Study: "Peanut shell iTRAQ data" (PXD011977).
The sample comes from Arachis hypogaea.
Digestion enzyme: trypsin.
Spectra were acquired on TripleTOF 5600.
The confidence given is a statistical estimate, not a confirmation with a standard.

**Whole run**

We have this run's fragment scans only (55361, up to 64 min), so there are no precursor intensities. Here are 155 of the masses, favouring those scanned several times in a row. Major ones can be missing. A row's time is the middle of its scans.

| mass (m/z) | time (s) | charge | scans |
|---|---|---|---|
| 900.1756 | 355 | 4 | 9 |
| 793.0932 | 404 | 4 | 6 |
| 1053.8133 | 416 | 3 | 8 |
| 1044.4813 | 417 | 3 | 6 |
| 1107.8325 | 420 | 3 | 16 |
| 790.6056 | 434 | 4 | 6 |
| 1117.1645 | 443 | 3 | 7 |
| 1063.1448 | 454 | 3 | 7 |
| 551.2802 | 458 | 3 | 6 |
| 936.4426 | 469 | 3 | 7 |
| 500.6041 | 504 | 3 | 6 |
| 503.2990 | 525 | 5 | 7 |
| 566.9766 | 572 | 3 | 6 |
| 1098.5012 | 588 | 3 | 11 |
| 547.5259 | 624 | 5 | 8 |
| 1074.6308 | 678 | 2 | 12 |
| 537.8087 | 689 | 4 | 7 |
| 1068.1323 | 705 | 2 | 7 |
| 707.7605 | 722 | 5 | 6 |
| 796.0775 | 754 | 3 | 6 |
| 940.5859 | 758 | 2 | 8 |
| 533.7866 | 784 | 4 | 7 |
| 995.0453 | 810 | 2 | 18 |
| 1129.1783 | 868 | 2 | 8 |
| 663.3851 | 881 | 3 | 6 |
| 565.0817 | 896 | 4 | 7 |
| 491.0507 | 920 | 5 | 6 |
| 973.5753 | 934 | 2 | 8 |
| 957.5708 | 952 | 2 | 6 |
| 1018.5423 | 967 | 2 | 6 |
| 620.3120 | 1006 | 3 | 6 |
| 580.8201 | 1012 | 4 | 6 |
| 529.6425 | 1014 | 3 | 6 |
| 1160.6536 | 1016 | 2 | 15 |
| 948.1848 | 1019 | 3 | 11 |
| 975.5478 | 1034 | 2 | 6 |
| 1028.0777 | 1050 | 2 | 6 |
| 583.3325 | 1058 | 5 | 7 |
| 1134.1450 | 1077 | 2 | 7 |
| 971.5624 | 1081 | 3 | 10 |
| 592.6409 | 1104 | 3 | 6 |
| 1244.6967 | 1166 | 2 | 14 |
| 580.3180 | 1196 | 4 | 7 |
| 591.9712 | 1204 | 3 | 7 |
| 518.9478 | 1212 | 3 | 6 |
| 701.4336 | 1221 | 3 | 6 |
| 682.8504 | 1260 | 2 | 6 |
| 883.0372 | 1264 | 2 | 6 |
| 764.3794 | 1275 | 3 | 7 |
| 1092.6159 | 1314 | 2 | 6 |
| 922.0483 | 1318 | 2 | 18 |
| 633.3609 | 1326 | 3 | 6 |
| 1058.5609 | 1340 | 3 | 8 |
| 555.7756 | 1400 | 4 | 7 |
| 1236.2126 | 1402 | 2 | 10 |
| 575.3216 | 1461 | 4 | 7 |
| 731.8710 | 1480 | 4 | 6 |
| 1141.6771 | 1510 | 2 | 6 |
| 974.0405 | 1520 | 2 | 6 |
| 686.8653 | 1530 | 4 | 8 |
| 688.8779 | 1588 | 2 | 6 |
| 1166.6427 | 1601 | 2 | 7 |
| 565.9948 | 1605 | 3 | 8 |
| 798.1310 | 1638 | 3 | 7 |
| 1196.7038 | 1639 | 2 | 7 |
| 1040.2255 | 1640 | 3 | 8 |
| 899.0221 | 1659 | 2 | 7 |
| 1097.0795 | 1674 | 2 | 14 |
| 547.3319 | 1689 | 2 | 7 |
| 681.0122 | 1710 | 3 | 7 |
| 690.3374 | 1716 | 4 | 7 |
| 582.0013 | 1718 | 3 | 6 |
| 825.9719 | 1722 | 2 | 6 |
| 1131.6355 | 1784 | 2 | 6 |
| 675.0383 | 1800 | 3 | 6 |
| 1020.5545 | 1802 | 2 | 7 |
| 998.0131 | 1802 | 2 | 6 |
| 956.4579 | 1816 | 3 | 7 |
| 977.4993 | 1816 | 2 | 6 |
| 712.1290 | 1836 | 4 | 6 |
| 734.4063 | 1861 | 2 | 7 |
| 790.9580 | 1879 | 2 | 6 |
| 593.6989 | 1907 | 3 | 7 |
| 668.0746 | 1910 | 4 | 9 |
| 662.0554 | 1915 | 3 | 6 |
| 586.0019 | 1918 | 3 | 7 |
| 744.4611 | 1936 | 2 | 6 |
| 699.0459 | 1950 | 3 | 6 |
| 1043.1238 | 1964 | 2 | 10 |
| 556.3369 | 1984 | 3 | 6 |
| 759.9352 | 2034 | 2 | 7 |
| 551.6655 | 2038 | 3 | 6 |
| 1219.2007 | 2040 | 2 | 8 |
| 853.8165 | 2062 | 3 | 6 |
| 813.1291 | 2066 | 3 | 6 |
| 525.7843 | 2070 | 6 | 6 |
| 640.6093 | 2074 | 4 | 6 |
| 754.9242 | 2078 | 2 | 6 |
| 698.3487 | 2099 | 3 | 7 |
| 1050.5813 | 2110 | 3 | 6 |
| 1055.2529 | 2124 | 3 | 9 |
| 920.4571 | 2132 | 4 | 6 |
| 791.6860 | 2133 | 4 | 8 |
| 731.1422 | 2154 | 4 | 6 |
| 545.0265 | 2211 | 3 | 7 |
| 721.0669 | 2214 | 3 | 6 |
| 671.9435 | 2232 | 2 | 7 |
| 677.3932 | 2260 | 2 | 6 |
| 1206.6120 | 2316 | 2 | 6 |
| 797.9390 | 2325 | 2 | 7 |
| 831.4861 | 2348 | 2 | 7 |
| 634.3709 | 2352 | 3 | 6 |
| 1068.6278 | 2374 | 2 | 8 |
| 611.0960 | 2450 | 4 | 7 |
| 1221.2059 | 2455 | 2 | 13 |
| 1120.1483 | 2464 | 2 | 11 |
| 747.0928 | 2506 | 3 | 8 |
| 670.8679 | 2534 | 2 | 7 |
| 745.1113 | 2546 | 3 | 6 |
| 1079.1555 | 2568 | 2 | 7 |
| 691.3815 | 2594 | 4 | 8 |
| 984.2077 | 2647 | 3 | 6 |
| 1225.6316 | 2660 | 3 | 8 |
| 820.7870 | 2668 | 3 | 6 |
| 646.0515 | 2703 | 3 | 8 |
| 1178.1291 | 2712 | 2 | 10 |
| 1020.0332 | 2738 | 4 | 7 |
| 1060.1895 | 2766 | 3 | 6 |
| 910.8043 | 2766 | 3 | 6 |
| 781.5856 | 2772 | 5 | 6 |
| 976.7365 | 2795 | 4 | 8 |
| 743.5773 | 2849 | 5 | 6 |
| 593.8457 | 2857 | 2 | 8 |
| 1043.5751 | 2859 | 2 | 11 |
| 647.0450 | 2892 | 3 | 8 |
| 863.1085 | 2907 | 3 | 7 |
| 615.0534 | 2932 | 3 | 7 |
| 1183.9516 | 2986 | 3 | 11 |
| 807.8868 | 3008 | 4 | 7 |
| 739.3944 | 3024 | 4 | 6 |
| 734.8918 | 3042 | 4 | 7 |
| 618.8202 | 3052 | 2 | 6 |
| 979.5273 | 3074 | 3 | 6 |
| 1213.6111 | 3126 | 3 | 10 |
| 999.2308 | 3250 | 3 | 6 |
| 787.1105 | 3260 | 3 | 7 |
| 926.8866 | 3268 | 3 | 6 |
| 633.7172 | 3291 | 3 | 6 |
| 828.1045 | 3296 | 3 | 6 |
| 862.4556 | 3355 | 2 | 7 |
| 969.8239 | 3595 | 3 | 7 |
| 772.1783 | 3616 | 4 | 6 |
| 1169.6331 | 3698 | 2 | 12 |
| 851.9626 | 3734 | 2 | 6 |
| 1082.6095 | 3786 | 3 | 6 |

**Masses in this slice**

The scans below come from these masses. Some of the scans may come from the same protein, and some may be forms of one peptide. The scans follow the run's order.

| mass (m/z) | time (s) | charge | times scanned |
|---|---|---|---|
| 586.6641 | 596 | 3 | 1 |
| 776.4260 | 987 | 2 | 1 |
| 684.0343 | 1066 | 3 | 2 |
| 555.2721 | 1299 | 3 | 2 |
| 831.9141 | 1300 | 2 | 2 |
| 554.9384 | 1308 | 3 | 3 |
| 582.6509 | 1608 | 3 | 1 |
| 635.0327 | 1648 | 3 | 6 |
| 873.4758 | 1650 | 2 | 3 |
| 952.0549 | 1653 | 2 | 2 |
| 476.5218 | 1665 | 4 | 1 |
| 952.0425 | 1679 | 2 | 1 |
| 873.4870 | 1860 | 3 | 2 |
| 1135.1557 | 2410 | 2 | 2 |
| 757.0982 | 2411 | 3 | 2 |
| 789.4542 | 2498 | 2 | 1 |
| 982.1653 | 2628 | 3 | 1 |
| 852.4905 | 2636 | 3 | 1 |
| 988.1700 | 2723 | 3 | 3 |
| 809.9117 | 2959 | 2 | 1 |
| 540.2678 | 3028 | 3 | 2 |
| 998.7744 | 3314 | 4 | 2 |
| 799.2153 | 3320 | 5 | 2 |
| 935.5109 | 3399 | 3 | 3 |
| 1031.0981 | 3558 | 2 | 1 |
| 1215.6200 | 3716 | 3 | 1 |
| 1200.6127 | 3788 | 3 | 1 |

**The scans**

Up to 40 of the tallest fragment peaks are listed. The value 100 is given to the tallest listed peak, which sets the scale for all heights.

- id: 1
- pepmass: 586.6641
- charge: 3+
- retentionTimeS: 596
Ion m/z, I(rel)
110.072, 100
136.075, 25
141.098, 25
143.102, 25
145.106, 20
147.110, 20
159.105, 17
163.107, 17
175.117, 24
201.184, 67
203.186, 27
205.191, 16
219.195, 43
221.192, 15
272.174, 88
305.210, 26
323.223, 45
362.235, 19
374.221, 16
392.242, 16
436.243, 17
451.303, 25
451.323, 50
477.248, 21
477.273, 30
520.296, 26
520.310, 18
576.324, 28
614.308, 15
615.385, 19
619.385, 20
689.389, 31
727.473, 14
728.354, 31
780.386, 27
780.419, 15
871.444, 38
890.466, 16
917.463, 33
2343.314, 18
Best candidate: [iTRAQ8plex]-SQVHDVVLVGGSTR - 60%
Source protein: a variant or close relative of Heat shock cognate 70 kDa protein (Ahy_B03g068396, A0A445A9Y6), if the peptide is right
Peak identities:
y1: 175.117
y5: 477.248
y7: 689.389
b1: 392.242
b2: 520.310
b5: 871.444
Imm-H: 110.072
intact tag: 305.210

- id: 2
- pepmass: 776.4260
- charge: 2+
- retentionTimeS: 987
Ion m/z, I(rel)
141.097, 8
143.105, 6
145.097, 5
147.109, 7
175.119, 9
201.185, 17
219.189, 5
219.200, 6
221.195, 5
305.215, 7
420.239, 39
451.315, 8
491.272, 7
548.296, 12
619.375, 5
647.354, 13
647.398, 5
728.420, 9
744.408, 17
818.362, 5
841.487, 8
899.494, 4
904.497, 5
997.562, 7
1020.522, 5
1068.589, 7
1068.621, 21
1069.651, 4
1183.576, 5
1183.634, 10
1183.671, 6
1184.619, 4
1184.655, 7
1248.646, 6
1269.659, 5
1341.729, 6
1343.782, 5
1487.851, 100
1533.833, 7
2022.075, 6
Best candidate: [iTRAQ8plex]-DAGVISGLNVM[Oxidation]R - 99%
Source protein: Heat shock cognate 70 kDa protein (Ahy_B03g068396, A0A445A9Y6)
Peak identities:
y1: 175.119
b1: 420.239
b2: 491.272
b3: 548.296
b4: 647.354
b7: 904.497
y8-CH4SO: 841.487

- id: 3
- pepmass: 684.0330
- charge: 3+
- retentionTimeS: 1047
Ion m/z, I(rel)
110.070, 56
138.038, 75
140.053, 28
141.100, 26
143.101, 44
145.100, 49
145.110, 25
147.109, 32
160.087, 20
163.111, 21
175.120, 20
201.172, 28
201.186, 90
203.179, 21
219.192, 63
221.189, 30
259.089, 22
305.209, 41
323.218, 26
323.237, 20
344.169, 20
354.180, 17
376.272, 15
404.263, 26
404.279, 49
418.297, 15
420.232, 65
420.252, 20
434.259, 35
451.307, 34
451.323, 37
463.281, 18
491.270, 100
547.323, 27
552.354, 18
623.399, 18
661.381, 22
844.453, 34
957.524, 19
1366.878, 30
Best candidate: unidentified

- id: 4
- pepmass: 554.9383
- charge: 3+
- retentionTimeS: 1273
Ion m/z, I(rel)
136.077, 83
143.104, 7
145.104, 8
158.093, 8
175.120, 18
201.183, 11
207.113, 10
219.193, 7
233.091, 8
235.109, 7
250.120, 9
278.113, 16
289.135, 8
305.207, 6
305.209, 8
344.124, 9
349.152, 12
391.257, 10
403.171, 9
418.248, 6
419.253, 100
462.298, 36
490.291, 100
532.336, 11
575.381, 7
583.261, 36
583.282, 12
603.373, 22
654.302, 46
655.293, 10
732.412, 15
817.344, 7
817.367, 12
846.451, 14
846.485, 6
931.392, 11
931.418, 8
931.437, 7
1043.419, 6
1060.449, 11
Best candidate: [iTRAQ8plex]-NALENYAYNMR - 99%
Source protein: Heat shock cognate 70 kDa protein (Ahy_B03g068396, A0A445A9Y6)
Peak identities:
y1: 175.120
y4: 583.261
y5: 654.302
y6: 817.367
y7: 931.418
y8: 1060.449
b1: 419.253
b2: 490.291
b3: 603.373
b4: 732.412
b5: 846.451
y1-NH3: 158.093
y2-NH3: 289.135
y3-NH3: 403.171
y8-NH3: 1043.419
a1: 391.257
a2: 462.298
a3: 575.381
internal-YA-CO: 207.113
internal-YA: 235.109
internal-NY-CO: 250.120
internal-NY: 278.113
internal-NYA: 349.152
Imm-Y: 136.077
intact tag: 305.209

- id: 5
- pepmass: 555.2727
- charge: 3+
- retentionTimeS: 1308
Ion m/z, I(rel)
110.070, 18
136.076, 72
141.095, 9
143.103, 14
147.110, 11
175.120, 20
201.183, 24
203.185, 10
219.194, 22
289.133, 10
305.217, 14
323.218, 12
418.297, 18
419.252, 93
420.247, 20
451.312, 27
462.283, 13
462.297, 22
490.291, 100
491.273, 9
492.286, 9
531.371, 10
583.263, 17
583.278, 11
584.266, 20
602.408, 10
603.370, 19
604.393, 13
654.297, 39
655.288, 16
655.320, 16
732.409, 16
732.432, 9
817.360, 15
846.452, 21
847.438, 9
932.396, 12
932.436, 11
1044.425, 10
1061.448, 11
Relative to scan 4, the neutral mass is about 1.00 Da heavier. Recurring here: that scan's b1, b2, b3, b4, y1, y4, y5 and y6. Shifted by that mass: that scan's b5 to 847.438, y8 to 1061.448.
Best candidate: [iTRAQ8plex]-NALEN[Deamidated]YAYNMR - 85%; alternatively [iTRAQ8plex]-NALENYAYNMR picked at isotope +1 - 15%
A deamidated peptide is hard to tell from a heavier isotope of the unmodified one.
Source protein: Heat shock cognate 70 kDa protein (Ahy_B03g068396, A0A445A9Y6)
Peak identities for the leading candidate:
y1: 175.120
y4: 583.263
y5: 654.297
y6: 817.360
y7: 932.396
y8: 1061.448
b1: 419.252
b2: 490.291
b3: 603.370
b4: 732.409
b5: 847.438
y2-NH3: 289.133
a2: 462.297
Imm-Y: 136.076

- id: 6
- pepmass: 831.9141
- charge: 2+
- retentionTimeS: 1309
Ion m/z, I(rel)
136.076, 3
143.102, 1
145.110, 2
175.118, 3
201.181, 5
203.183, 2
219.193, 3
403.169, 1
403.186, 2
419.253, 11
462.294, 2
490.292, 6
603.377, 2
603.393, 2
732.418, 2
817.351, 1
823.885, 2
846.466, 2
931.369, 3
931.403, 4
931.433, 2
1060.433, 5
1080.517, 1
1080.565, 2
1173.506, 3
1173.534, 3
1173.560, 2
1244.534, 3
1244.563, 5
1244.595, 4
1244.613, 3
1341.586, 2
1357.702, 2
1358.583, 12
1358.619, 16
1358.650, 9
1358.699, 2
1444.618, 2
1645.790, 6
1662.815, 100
Same neutral mass as scan 4, at another charge. The peaks in common include that scan's b2, b3, b4, b5, y1, y6, y7 and y8.
Best candidate: [iTRAQ8plex]-NALENYAYNMR - 99%
Source protein: Heat shock cognate 70 kDa protein (Ahy_B03g068396, A0A445A9Y6)
Peak identities:
y1: 175.118
y6: 817.351
y7: 931.403
y8: 1060.433
y9: 1173.534
y10: 1244.563
b1: 419.253
b2: 490.292
b3: 603.377
b4: 732.418
b5: 846.466
b7: 1080.565
y3-NH3: 403.169
a2: 462.294
precursor: 1662.815
Imm-Y: 136.076

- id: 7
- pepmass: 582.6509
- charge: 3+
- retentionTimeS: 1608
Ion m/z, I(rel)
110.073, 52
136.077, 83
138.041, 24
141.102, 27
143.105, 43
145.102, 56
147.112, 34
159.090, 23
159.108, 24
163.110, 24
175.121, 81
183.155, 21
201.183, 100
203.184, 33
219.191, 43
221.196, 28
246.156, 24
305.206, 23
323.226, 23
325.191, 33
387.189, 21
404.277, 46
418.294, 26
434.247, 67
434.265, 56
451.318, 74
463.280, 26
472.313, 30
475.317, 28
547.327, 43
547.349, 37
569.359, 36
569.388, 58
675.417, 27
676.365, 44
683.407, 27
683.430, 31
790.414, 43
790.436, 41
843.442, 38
Best candidate: [iTRAQ8plex]-ELENLC[Carbamidomethyl]NPIIAR - 99%
Source protein: Heat shock cognate 70 kDa protein (Ahy_B03g068396, A0A445A9Y6)
Peak identities:
y1: 175.121
y2: 246.156
y5: 569.388
y6: 683.430
y7: 843.442
b1: 434.247
b2: 547.349
b4: 790.414

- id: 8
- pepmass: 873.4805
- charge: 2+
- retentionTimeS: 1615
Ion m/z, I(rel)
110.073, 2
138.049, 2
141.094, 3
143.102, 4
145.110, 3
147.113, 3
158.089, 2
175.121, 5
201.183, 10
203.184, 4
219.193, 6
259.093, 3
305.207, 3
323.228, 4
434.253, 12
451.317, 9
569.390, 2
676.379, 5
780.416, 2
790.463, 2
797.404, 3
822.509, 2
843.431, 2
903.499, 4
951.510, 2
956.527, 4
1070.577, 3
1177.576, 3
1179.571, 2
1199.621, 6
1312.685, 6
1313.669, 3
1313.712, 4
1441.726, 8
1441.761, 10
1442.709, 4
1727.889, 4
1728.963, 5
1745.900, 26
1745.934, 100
The same neutral mass as scan 7, at another charge and at about the same time. Shared peaks include scan 7's b1, y1 and y7.
Best candidate: [iTRAQ8plex]-ELENLC[Carbamidomethyl]NPIIAR - 99%
Source protein: Heat shock cognate 70 kDa protein (Ahy_B03g068396, A0A445A9Y6)
Peak identities:
y1: 175.121
y7: 843.431
y8: 956.527
y9: 1070.577
y10: 1199.621
y11: 1312.685
b1: 434.253
b3: 676.379
b5: 903.499
b7: 1177.576
y1-NH3: 158.089
precursor: 1745.934

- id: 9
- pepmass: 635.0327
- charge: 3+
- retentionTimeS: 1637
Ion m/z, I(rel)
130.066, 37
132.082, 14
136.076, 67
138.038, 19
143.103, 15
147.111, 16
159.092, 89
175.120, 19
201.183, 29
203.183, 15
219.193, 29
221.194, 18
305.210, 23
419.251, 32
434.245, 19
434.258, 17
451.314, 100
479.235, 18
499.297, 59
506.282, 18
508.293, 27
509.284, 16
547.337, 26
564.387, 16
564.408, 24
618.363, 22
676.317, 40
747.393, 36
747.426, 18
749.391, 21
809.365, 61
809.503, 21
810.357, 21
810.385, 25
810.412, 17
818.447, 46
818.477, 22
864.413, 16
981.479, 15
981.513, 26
Best candidate: [iTRAQ8plex]-EIAEAYLGSTIK[iTRAQ8plex] - 99%
Source protein: Heat shock cognate 70 kDa protein (Ahy_B03g068396, A0A445A9Y6)
Peak identities:
y1: 451.314
y2: 564.408
y5: 809.503
b1: 434.258
b2: 547.337
b4: 747.426
b5: 818.447
b6: 981.513
Imm-Y: 136.076
intact tag: 305.210

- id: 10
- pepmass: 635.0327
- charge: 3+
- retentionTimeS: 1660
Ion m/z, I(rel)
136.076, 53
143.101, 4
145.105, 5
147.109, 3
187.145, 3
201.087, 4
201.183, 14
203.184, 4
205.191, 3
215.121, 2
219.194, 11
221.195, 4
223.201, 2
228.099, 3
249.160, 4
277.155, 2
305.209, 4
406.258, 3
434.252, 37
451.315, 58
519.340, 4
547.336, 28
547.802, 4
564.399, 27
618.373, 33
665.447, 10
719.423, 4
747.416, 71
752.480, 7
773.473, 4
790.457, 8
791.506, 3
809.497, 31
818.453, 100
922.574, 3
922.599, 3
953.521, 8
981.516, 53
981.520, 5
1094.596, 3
The same precursor as scan 9 and at about the same time. Shared peaks include that scan's b1, b2, b4, b5, b6, y1, y2 and y5.
Best candidate: [iTRAQ8plex]-EIAEAYLGSTIK[iTRAQ8plex] - 99%
Source protein: Heat shock cognate 70 kDa protein (Ahy_B03g068396, A0A445A9Y6)
Peak identities:
y1: 451.315
y2: 564.399
y3: 665.447
y4: 752.480
y5: 809.497
b1: 434.252
b2: 547.336
b3: 618.373
b4: 747.416
b5: 818.453
b6: 981.520
b7: 1094.596
a1: 406.258
a2: 519.340
a4: 719.423
a5: 790.457
a6: 953.521
internal-AE: 201.087
internal-YL-CO: 249.160
internal-YL: 277.155
Imm-Y: 136.076
intact tag: 305.209

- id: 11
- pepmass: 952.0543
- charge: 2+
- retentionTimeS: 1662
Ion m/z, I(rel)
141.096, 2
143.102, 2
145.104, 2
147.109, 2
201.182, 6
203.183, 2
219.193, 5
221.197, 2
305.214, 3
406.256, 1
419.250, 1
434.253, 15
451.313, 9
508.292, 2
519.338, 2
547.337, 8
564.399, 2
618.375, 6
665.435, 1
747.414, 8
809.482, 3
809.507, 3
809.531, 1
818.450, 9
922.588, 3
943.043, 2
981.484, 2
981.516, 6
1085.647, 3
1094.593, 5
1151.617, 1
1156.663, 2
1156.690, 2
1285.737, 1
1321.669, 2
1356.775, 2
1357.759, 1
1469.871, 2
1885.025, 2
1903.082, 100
Same neutral mass as scan 9, at another charge and at about the same time. Recurring here: that scan's b1, b2, b4, b5, b6, y1, y2 and y5.
Best candidate: [iTRAQ8plex]-EIAEAYLGSTIK[iTRAQ8plex] - 99%
Source protein: Heat shock cognate 70 kDa protein (Ahy_B03g068396, A0A445A9Y6)
Peak identities:
y1: 451.313
y2: 564.399
y5: 809.507
y6: 922.588
y7: 1085.647
y8: 1156.690
y9: 1285.737
y10: 1356.775
y11: 1469.871
b1: 434.253
b2: 547.337
b3: 618.375
b4: 747.414
b5: 818.450
b6: 981.516
b7: 1094.593
b8: 1151.617
b10-H2O: 1321.669
a1: 406.256
a2: 519.338
precursor-H2O++: 943.043
precursor: 1903.082
intact tag: 305.214

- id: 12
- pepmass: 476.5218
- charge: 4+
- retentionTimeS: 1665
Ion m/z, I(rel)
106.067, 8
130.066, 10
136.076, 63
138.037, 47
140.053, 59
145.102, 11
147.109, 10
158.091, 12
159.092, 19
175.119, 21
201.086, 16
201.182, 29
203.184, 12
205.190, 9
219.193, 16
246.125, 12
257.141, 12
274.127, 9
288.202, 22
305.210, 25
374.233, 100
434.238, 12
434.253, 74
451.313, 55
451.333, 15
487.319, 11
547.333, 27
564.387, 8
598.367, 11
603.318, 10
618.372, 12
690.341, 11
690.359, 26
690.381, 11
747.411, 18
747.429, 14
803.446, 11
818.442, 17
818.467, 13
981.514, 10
The same neutral mass as scan 9, at another charge and at about the same time. The peaks in common include that scan's b1, b2, b4, b6 and y1.
Best candidate: [iTRAQ8plex]-EIAEAYLGSTIK[iTRAQ8plex] - 99%
Source protein: Heat shock cognate 70 kDa protein (Ahy_B03g068396, A0A445A9Y6)
Peak identities:
y1: 451.313
y2: 564.387
b1: 434.253
b2: 547.333
b3: 618.372
b4: 747.411
b5: 818.467
b6: 981.514
Imm-Y: 136.076
intact tag: 305.210

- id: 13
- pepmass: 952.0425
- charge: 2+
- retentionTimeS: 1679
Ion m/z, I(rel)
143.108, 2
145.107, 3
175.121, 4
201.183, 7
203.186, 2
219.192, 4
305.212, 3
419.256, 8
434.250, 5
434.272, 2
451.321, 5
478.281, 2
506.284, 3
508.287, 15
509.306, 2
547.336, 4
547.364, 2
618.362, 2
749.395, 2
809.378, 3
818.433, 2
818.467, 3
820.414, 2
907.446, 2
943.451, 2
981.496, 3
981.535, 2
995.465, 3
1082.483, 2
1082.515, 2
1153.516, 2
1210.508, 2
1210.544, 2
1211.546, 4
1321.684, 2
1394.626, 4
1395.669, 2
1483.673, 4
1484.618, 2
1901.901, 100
The same neutral mass as scan 9, at another charge. Shared peaks include that scan's b1, b2, b6 and y1.
Best candidate: [iTRAQ8plex]-EIAEAYLGSTIK[iTRAQ8plex] - 90%
Source protein: Heat shock cognate 70 kDa protein (Ahy_B03g068396, A0A445A9Y6)
Peak identities:
y1: 451.321
b1: 434.250
b2: 547.336
b5: 818.467
b6: 981.535
b10-H2O: 1321.684
intact tag: 305.212
Looks chimeric with: [iTRAQ8plex]-NSWGASWGEDGYIR (2+, m/z 951.46): y1 175.121, y4 508.287, b4 749.395, y7 809.378, y8 995.465, y13 1483.673

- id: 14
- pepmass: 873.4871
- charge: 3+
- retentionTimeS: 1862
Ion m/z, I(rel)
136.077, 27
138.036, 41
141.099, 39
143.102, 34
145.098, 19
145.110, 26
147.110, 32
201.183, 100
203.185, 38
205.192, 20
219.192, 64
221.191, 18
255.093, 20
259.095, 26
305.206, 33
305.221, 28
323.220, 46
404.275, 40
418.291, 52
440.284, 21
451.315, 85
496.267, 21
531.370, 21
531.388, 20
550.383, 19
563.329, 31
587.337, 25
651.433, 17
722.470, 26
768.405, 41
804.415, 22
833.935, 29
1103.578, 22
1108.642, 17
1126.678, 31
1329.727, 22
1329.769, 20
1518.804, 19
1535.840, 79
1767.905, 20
Best candidate: unassigned

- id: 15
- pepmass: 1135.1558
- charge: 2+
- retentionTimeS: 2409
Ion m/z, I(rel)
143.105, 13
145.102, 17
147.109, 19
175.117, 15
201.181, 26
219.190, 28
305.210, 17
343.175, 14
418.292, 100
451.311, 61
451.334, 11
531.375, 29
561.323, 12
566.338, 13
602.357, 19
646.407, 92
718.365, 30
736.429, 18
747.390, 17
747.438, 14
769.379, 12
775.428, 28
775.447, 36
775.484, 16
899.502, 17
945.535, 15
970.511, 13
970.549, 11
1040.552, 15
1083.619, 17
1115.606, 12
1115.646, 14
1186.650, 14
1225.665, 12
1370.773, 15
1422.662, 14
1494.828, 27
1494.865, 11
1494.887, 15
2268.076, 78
Best candidate: [iTRAQ8plex]-IISEPTVAAIAYGLDK[iTRAQ8plex] - 99%
Source protein: a variant or close relative of Heat shock cognate 70 kDa protein (Ahy_B03g068396, A0A445A9Y6)
Peak identities:
y1: 451.311
y2: 566.338
y5: 899.502
y6: 970.549
y7: 1083.619
b1: 418.292
b2: 531.375
b4: 747.438
b6: 945.535
b8: 1115.646
intact tag: 305.210

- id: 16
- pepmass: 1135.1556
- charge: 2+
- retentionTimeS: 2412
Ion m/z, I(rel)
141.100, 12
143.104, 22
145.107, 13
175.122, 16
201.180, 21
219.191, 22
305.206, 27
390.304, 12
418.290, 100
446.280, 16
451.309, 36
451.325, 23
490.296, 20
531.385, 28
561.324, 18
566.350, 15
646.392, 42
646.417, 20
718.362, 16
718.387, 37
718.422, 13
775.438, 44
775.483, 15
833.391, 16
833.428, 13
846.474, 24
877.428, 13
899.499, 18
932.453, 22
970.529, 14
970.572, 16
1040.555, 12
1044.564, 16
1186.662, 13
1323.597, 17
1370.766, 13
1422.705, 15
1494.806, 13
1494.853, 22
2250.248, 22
Same neutral mass and time as scan 15, whose b2, y2, y5 and y6 are here too. So it is probably the same peptide, although on its own this scan gives no match.
Best candidate: no reliable match

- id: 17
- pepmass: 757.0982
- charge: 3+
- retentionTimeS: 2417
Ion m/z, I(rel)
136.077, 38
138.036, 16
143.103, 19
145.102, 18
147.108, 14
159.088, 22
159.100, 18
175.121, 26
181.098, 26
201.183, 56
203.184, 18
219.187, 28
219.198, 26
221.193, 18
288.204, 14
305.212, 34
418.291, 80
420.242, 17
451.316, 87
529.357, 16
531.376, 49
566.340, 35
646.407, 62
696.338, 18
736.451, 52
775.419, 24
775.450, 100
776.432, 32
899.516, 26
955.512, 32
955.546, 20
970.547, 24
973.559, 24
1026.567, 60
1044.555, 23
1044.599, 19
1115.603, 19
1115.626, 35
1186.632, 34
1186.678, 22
Same neutral mass as scan 15, in a different charge state and at about the same time. Recurring here: scan 15's b1, b2, y1, y2, y5 and y6.
Best candidate: [iTRAQ8plex]-IISEPTVAAIAYGLDK[iTRAQ8plex] - 98%
Source protein: a variant or close relative of Heat shock cognate 70 kDa protein (Ahy_B03g068396, A0A445A9Y6)
Peak identities:
y1: 451.316
y2: 566.340
y4: 736.451
y5: 899.516
y6: 970.547
b1: 418.291
b2: 531.376
b7: 1044.599
b9: 1186.678
Imm-Y: 136.077
intact tag: 305.212

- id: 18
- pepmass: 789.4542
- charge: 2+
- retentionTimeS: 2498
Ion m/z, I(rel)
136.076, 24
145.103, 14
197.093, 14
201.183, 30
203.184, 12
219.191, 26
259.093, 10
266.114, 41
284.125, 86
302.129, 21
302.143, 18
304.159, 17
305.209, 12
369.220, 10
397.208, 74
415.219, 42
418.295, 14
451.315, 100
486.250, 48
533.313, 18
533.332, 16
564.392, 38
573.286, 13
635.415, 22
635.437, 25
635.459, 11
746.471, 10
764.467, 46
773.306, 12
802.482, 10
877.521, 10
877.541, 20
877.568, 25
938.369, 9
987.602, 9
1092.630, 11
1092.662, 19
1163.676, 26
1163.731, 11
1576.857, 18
Best candidate: [Acetyl]-ATSIASQLEAIK[iTRAQ8plex] - 99%
Source protein: BP28 C-terminal domain-containing protein (Ahy_B07g088659, A0A444YF36)
Peak identities:
y1: 451.315
y2: 564.392
y3: 635.437
y4: 764.467
y5: 877.568
y7: 1092.662
y8: 1163.676
b3: 302.129
b4: 415.219
b5: 486.250
b6: 573.286
y4-H2O: 746.471
y6-H2O: 987.602
b2-H2O: 197.093
b3-H2O: 284.125
b4-H2O: 397.208
intact tag: 305.209

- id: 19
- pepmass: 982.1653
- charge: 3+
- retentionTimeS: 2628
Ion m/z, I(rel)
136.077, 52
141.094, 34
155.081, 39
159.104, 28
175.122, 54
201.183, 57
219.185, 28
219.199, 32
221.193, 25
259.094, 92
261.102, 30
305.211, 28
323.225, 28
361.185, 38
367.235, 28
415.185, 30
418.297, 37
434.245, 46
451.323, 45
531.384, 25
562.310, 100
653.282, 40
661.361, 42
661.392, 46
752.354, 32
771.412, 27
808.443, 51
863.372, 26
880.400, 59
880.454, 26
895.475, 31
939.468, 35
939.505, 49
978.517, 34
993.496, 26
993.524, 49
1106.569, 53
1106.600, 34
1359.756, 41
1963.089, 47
Best candidate: [iTRAQ8plex]-EQVFSTYSD[Dehydrated]NQPGVLIQVYEGER - 40%; alternatively [iTRAQ8plex]-EQVFST[Dehydrated]YSDNQPGVLIQVYEGER - 35%; alternatively [iTRAQ8plex]-EQVFSTYS[Dehydrated]DNQPGVLIQVYEGER - 10%
The doubt is over which residue is modified.
Source protein: Heat shock cognate 70 kDa protein (Ahy_B03g068396, A0A445A9Y6)
Peak identities for the leading candidate:
y1: 175.122
y3: 361.185
y5: 653.282
y6: 752.354
y7: 880.400
y8: 993.496
y9: 1106.569
b1: 434.245
b2: 562.310
b4: 808.443
b5: 895.475
y7-NH3: 863.372
b6-H2O: 978.517
Imm-Y: 136.077
intact tag: 305.211

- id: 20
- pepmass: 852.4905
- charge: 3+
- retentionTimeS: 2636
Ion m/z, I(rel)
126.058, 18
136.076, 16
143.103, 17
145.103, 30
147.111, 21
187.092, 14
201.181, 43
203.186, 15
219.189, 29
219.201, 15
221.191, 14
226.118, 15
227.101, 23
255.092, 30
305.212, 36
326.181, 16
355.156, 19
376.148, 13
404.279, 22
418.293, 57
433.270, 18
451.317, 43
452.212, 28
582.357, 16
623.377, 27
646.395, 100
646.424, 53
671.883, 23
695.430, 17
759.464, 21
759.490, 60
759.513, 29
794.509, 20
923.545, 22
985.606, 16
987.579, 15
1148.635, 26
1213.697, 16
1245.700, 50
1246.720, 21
Best candidate: [iTRAQ8plex]-LIDIPEVEPPPQEVLMK[iTRAQ8plex] - 99%
Source protein: Glycosyltransferase (Ahy_A07g032883, A0A445C7P6)
Peak identities:
y1: 451.317
y2: 582.357
y3: 695.430
y4: 794.509
y5: 923.545
y8: 1245.700
y9++: 671.883
b1: 418.293
b4: 759.490
b6: 985.606
b8: 1213.697
internal-PPQE: 452.212
intact tag: 305.212

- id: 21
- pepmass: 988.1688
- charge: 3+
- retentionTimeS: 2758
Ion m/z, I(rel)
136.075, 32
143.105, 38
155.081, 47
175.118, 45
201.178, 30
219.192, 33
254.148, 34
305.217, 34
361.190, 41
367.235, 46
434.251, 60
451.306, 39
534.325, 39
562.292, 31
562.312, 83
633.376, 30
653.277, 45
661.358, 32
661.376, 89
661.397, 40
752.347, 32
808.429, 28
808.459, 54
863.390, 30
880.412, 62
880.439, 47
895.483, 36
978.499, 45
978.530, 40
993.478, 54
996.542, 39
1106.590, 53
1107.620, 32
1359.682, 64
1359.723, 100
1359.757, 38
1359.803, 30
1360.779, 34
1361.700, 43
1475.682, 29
Best candidate: [iTRAQ8plex]-EQVFSTYSDNQPGVLIQVYEGER - 99%
Source protein: Heat shock cognate 70 kDa protein (Ahy_B03g068396, A0A445A9Y6)
Peak identities:
y1: 175.118
y3: 361.190
y5: 653.277
y6: 752.347
y7: 880.412
y9: 1106.590
y12: 1359.723
b1: 434.251
b2: 562.312
b3: 661.376
b4: 808.459
b5: 895.483
b6: 996.542
b10: 1475.682
y7-NH3: 863.390
b6-H2O: 978.530
a2: 534.325
a3: 633.376
internal-PG: 155.081
internal-PGV: 254.148
internal-PGVL: 367.235
Imm-Y: 136.075

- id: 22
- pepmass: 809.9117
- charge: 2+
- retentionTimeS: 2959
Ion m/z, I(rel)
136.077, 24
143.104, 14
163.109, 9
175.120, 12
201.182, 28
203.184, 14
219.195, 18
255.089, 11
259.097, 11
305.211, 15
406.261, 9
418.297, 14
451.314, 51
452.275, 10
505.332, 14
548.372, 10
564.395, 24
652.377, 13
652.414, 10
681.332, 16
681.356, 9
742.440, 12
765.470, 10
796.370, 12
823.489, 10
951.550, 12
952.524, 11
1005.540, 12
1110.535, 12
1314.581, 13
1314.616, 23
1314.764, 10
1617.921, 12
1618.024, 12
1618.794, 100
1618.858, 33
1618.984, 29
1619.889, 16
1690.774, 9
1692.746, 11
Best candidate: [iTRAQ8plex]-FEELN[Deamidated]MDLFR - 55%; alternatively [iTRAQ8plex]-FEELNMDLFR picked at isotope +1 - 10%
A deamidated peptide is hard to tell from a heavier isotope of the unmodified one.
Source protein: Heat shock cognate 70 kDa protein (Ahy_B03g068396, A0A445A9Y6), if the peptide is right
Peak identities for the leading candidate:
y1: 175.120
y5: 681.332
y6: 796.370
b1: 452.275
intact tag: 305.211

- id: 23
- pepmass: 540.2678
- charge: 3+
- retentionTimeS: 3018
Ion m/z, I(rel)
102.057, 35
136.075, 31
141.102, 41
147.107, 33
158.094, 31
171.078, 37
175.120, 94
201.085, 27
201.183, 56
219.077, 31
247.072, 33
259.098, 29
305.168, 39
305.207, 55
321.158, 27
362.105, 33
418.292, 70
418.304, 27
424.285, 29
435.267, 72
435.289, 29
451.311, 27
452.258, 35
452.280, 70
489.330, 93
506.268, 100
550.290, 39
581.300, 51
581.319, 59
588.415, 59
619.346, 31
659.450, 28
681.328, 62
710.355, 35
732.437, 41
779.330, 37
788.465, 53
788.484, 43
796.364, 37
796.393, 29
Best candidate: [iTRAQ8plex]-FEELN[Deamidated]MDLFR - 98%
Source protein: Heat shock cognate 70 kDa protein (Ahy_B03g068396, A0A445A9Y6)
Peak identities:
y1: 175.120
y3: 435.267
y4: 550.290
y5: 681.328
y6: 796.364
b1: 452.280
b2: 581.319
b3: 710.355
y1-NH3: 158.094
y6-NH3: 779.330
a1: 424.285

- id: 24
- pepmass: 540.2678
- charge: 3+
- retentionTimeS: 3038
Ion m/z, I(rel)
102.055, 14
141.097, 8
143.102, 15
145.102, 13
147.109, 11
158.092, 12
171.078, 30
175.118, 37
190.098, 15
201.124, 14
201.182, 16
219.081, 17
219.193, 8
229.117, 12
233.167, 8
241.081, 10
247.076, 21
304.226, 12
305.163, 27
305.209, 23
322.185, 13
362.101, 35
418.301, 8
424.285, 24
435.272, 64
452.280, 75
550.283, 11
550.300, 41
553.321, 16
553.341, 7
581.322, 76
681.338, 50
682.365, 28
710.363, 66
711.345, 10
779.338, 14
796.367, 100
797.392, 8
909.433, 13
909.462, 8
Same precursor as scan 23 and at about the same time. The peaks in common include scan 23's b1, b2, b3, y1, y3, y4, y5 and y6.
Best candidate: [iTRAQ8plex]-FEELN[Deamidated]MDLFR - 99%
Source protein: Heat shock cognate 70 kDa protein (Ahy_B03g068396, A0A445A9Y6)
Peak identities:
y1: 175.118
y2: 322.185
y3: 435.272
y4: 550.300
y5: 681.338
y6: 796.367
b1: 452.280
b2: 581.322
b3: 710.363
y1-NH3: 158.092
y2-NH3: 305.163
y6-NH3: 779.338
a1: 424.285
a2: 553.321
a3: 682.365
internal-LN[Deamidated]-CO: 201.124
internal-N[Deamidated]M-CO: 219.081
internal-LN[Deamidated]: 229.117
internal-N[Deamidated]M: 247.076
internal-N[Deamidated]MD: 362.101
Imm-E: 102.055

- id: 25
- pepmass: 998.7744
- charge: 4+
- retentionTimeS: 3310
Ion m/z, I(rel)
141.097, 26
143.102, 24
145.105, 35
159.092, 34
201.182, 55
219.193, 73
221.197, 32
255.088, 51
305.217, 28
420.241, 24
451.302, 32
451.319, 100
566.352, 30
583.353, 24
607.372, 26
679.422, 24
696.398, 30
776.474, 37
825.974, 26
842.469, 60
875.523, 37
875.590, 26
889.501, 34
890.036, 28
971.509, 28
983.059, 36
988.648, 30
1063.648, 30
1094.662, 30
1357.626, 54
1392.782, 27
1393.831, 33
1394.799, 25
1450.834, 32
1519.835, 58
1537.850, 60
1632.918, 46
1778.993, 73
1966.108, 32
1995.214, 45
Best candidate: [iTRAQ8plex]-K[iTRAQ8plex]IEDAIDGSIQWLDSNQLAEADEFEDK[iTRAQ8plex] - 99%
Source protein: a variant or close relative of Heat shock cognate 70 kDa protein (Ahy_B03g068396, A0A445A9Y6)
Peak identities:
y1: 451.319
y2: 566.352
y4: 842.469
y5: 971.509
y9: 1357.626
b4: 1094.662
b5++: 583.353
b7: 1393.831
b8: 1450.834
b9: 1537.850
b10++: 825.974
b11: 1778.993
b12++: 983.059
b9-H2O: 1519.835
b10-H2O: 1632.918
Imm-W: 159.092

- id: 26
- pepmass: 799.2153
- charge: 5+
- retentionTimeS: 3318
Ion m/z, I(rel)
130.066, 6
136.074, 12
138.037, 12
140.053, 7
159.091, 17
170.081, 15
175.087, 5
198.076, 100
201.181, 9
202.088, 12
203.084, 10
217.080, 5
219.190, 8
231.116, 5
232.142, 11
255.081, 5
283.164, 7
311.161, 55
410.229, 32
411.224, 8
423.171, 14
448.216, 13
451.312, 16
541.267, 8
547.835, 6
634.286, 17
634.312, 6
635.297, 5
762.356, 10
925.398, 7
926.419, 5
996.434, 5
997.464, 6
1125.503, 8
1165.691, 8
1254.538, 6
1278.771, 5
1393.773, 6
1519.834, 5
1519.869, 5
Best candidate: [iTRAQ8plex]-K[iTRAQ8plex]IEDAIDGSIQWLDSNQLAEADEFEDK[iTRAQ8plex] - 60%
Source protein: a variant or close relative of Heat shock cognate 70 kDa protein (Ahy_B03g068396, A0A445A9Y6), if the peptide is right
Peak identities:
y1: 451.312
b4++: 547.835
b5: 1165.691
b6: 1278.771
y8-NH3++: 635.297
b9-H2O: 1519.869
Imm-W: 159.091

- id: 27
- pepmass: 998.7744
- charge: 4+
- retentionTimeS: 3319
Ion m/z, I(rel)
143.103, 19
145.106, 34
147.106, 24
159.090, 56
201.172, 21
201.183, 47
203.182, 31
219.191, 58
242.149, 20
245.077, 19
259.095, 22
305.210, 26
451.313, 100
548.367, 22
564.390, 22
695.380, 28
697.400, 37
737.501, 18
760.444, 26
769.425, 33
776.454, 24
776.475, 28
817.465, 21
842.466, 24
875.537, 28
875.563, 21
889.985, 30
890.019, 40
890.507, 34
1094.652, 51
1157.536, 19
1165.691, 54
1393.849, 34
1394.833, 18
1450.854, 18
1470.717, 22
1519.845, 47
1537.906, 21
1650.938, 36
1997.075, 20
The same precursor as scan 25 and at about the same time. Shared peaks include scan 25's b4, b8, y1 and y4.
Best candidate: [iTRAQ8plex]-K[iTRAQ8plex]IEDAIDGSIQWLDSNQLAEADEFEDK[iTRAQ8plex] - 90%
Source protein: a variant or close relative of Heat shock cognate 70 kDa protein (Ahy_B03g068396, A0A445A9Y6)
Peak identities:
y1: 451.313
y3: 695.380
y4: 842.466
y7: 1157.536
y10: 1470.717
b1: 737.501
b4: 1094.652
b5: 1165.691
b7++: 697.400
b8: 1450.854
b9++: 769.425
b10: 1650.938
b11++: 890.019
b9-H2O: 1519.845
b9-H2O++: 760.444
b10-NH3++: 817.465
internal-IQ: 242.149
Imm-W: 159.090
intact tag: 305.210

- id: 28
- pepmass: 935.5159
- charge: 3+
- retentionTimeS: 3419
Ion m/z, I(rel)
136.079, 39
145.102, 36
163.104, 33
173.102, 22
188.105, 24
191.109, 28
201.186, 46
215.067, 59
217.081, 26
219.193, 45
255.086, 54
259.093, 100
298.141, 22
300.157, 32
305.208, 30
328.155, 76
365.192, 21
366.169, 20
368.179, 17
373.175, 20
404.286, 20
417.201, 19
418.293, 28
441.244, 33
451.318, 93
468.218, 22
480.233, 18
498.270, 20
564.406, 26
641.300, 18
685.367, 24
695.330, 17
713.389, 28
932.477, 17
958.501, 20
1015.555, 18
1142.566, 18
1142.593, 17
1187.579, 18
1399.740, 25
Best candidate: [iTRAQ8plex]-GTSYPANFEQLFIYSAFIK[iTRAQ8plex] - 60%
Source protein: NmrA-like domain-containing protein (Ahy_B03g068101, A0A445A8N6), if the peptide is right
Peak identities:
y1: 451.318
y2: 564.406
b4: 713.389
b8: 1142.566

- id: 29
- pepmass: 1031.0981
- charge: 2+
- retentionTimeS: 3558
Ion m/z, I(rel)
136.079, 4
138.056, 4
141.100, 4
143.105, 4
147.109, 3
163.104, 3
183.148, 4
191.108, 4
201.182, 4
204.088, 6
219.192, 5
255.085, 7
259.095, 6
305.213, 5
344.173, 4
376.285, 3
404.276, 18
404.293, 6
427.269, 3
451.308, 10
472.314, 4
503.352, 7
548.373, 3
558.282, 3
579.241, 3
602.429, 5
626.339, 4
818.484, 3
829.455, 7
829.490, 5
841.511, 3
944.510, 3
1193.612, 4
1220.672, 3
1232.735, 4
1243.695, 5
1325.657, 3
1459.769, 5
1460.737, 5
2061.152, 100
Best candidate: [iTRAQ8plex]-VVVSESLVDIEDAILR - 90%
Source protein: BP28 C-terminal domain-containing protein (Ahy_B07g088659, A0A444YF36)
Peak identities:
y7: 829.490
y8: 944.510
y11: 1243.695
y13: 1459.769
y15++: 829.455
b1: 404.276
b2: 503.352
b3: 602.429
b5: 818.484
a1: 376.285
intact tag: 305.213

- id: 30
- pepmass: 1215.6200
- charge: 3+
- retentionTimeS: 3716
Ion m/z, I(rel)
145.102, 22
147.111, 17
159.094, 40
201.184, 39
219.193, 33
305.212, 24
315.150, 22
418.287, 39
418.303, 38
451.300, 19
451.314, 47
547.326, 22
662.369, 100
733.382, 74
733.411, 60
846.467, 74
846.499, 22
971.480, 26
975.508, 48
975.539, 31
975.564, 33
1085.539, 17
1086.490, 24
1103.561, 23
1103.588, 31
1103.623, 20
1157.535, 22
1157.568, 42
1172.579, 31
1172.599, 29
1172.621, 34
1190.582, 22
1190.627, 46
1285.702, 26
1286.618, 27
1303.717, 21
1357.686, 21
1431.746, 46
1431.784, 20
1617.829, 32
Best candidate: [iTRAQ8plex]-IEDAIEQSIQWLDSNQLAEADEFEDK[iTRAQ8plex] - 99%
Source protein: a variant or close relative of Heat shock cognate 70 kDa protein (Ahy_B03g068396, A0A445A9Y6)
Peak identities:
y1: 451.314
y5: 971.480
y7: 1157.568
y8: 1286.618
b1: 418.303
b3: 662.369
b4: 733.411
b5: 846.499
b6: 975.539
b7: 1103.588
b8: 1190.627
b9: 1303.717
b10: 1431.746
b11: 1617.829
b8-H2O: 1172.621
b9-H2O: 1285.702
Imm-W: 159.094
intact tag: 305.212

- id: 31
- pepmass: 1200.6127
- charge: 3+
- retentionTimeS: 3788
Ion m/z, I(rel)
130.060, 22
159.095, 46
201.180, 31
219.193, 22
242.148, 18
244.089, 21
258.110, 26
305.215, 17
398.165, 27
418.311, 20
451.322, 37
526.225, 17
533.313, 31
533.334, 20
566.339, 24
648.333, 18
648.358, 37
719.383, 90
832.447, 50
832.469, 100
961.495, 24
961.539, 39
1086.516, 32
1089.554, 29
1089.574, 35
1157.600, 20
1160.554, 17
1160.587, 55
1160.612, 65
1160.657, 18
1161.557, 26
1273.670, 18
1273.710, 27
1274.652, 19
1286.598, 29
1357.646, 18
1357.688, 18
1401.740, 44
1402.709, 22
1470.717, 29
Best candidate: [iTRAQ8plex]-IDDAIEQAIQWLDANQLAEADEFEDK[iTRAQ8plex] picked at isotope +1 - 90%
Source protein: Heat shock cognate 70 kDa protein (Ahy_A04g017187, A0A445DA98)
Peak identities:
y1: 451.322
y2: 566.339
y6: 1086.516
y8: 1286.598
y9: 1357.646
y10: 1470.717
b2: 533.334
b3: 648.358
b4: 719.383
b5: 832.469
b7: 1089.574
b8: 1160.612
b9: 1273.710
b10: 1401.740
internal-IQ: 242.148
internal-EQ: 258.110

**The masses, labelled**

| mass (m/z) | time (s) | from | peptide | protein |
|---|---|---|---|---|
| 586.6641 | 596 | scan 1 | [iTRAQ8plex]-SQVHDVVLVGGSTR (uncertain) | a variant or close relative of Heat shock cognate 70 kDa protein (A0A445A9Y6), if the peptide is right |
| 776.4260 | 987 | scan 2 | [iTRAQ8plex]-DAGVISGLNVM[Oxidation]R | Heat shock cognate 70 kDa protein (A0A445A9Y6) |
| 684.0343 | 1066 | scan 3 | unknown | - |
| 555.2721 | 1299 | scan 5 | [iTRAQ8plex]-NALEN[Deamidated]YAYNMR | Heat shock cognate 70 kDa protein (A0A445A9Y6) |
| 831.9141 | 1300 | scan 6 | [iTRAQ8plex]-NALENYAYNMR | Heat shock cognate 70 kDa protein (A0A445A9Y6) |
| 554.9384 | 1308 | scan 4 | [iTRAQ8plex]-NALENYAYNMR | Heat shock cognate 70 kDa protein (A0A445A9Y6) |
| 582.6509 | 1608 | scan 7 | [iTRAQ8plex]-ELENLC[Carbamidomethyl]NPIIAR | Heat shock cognate 70 kDa protein (A0A445A9Y6) |
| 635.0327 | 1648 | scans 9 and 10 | [iTRAQ8plex]-EIAEAYLGSTIK[iTRAQ8plex] | Heat shock cognate 70 kDa protein (A0A445A9Y6) |
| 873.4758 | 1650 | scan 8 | [iTRAQ8plex]-ELENLC[Carbamidomethyl]NPIIAR | Heat shock cognate 70 kDa protein (A0A445A9Y6) |
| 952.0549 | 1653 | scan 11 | [iTRAQ8plex]-EIAEAYLGSTIK[iTRAQ8plex] | Heat shock cognate 70 kDa protein (A0A445A9Y6) |
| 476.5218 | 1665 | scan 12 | [iTRAQ8plex]-EIAEAYLGSTIK[iTRAQ8plex] | Heat shock cognate 70 kDa protein (A0A445A9Y6) |
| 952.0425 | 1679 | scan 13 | [iTRAQ8plex]-EIAEAYLGSTIK[iTRAQ8plex] | Heat shock cognate 70 kDa protein (A0A445A9Y6) |
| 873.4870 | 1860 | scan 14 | unknown | - |
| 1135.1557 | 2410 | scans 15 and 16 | [iTRAQ8plex]-IISEPTVAAIAYGLDK[iTRAQ8plex] | a variant or close relative of Heat shock cognate 70 kDa protein (A0A445A9Y6) |
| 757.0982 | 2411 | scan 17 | [iTRAQ8plex]-IISEPTVAAIAYGLDK[iTRAQ8plex] | a variant or close relative of Heat shock cognate 70 kDa protein (A0A445A9Y6) |
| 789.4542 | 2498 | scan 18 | [Acetyl]-ATSIASQLEAIK[iTRAQ8plex] | BP28 C-terminal domain-containing protein (A0A444YF36) |
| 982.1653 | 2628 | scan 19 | [iTRAQ8plex]-EQVFSTYSD[Dehydrated]NQPGVLIQVYEGER (site uncertain) | Heat shock cognate 70 kDa protein (A0A445A9Y6) |
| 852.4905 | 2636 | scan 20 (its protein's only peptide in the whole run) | [iTRAQ8plex]-LIDIPEVEPPPQEVLMK[iTRAQ8plex] | Glycosyltransferase (A0A445C7P6) (rests on one peptide) |
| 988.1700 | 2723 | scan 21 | [iTRAQ8plex]-EQVFSTYSDNQPGVLIQVYEGER | Heat shock cognate 70 kDa protein (A0A445A9Y6) |
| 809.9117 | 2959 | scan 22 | [iTRAQ8plex]-FEELN[Deamidated]MDLFR (uncertain) | Heat shock cognate 70 kDa protein (A0A445A9Y6), if the peptide is right |
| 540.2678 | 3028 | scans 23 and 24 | [iTRAQ8plex]-FEELN[Deamidated]MDLFR | Heat shock cognate 70 kDa protein (A0A445A9Y6) |
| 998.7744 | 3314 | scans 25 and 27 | [iTRAQ8plex]-K[iTRAQ8plex]IEDAIDGSIQWLDSNQLAEADEFEDK[iTRAQ8plex] | a variant or close relative of Heat shock cognate 70 kDa protein (A0A445A9Y6) |
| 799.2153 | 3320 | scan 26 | [iTRAQ8plex]-K[iTRAQ8plex]IEDAIDGSIQWLDSNQLAEADEFEDK[iTRAQ8plex] (uncertain) | a variant or close relative of Heat shock cognate 70 kDa protein (A0A445A9Y6), if the peptide is right |
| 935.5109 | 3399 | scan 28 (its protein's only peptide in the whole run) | [iTRAQ8plex]-GTSYPANFEQLFIYSAFIK[iTRAQ8plex] (uncertain) | NmrA-like domain-containing protein (A0A445A8N6), if the peptide is right (rests on one peptide) |
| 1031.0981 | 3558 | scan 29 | [iTRAQ8plex]-VVVSESLVDIEDAILR | BP28 C-terminal domain-containing protein (A0A444YF36) |
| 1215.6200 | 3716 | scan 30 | [iTRAQ8plex]-IEDAIEQSIQWLDSNQLAEADEFEDK[iTRAQ8plex] | a variant or close relative of Heat shock cognate 70 kDa protein (A0A445A9Y6) |
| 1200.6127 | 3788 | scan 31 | [iTRAQ8plex]-IDDAIEQAIQWLDANQLAEADEFEDK[iTRAQ8plex] picked at isotope +1 | Heat shock cognate 70 kDa protein (A0A445DA98) |

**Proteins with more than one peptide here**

- Scans 2, 4, 5, 6, 7, 8, 9, 10, 11, 12, 13, 15, 17, 19, 21, 23, 24, 25, 27 and 30: 9 peptides of Heat shock cognate 70 kDa protein (Ahy_B03g068396, A0A445A9Y6) or of its close relatives. Scans 1, 22 and 26 may belong here too.
- Scans 18 and 29: 2 peptides of BP28 C-terminal domain-containing protein (Ahy_B07g088659, A0A444YF36). These scans cover residues 2-13 and 501-516 of its 2132 residues.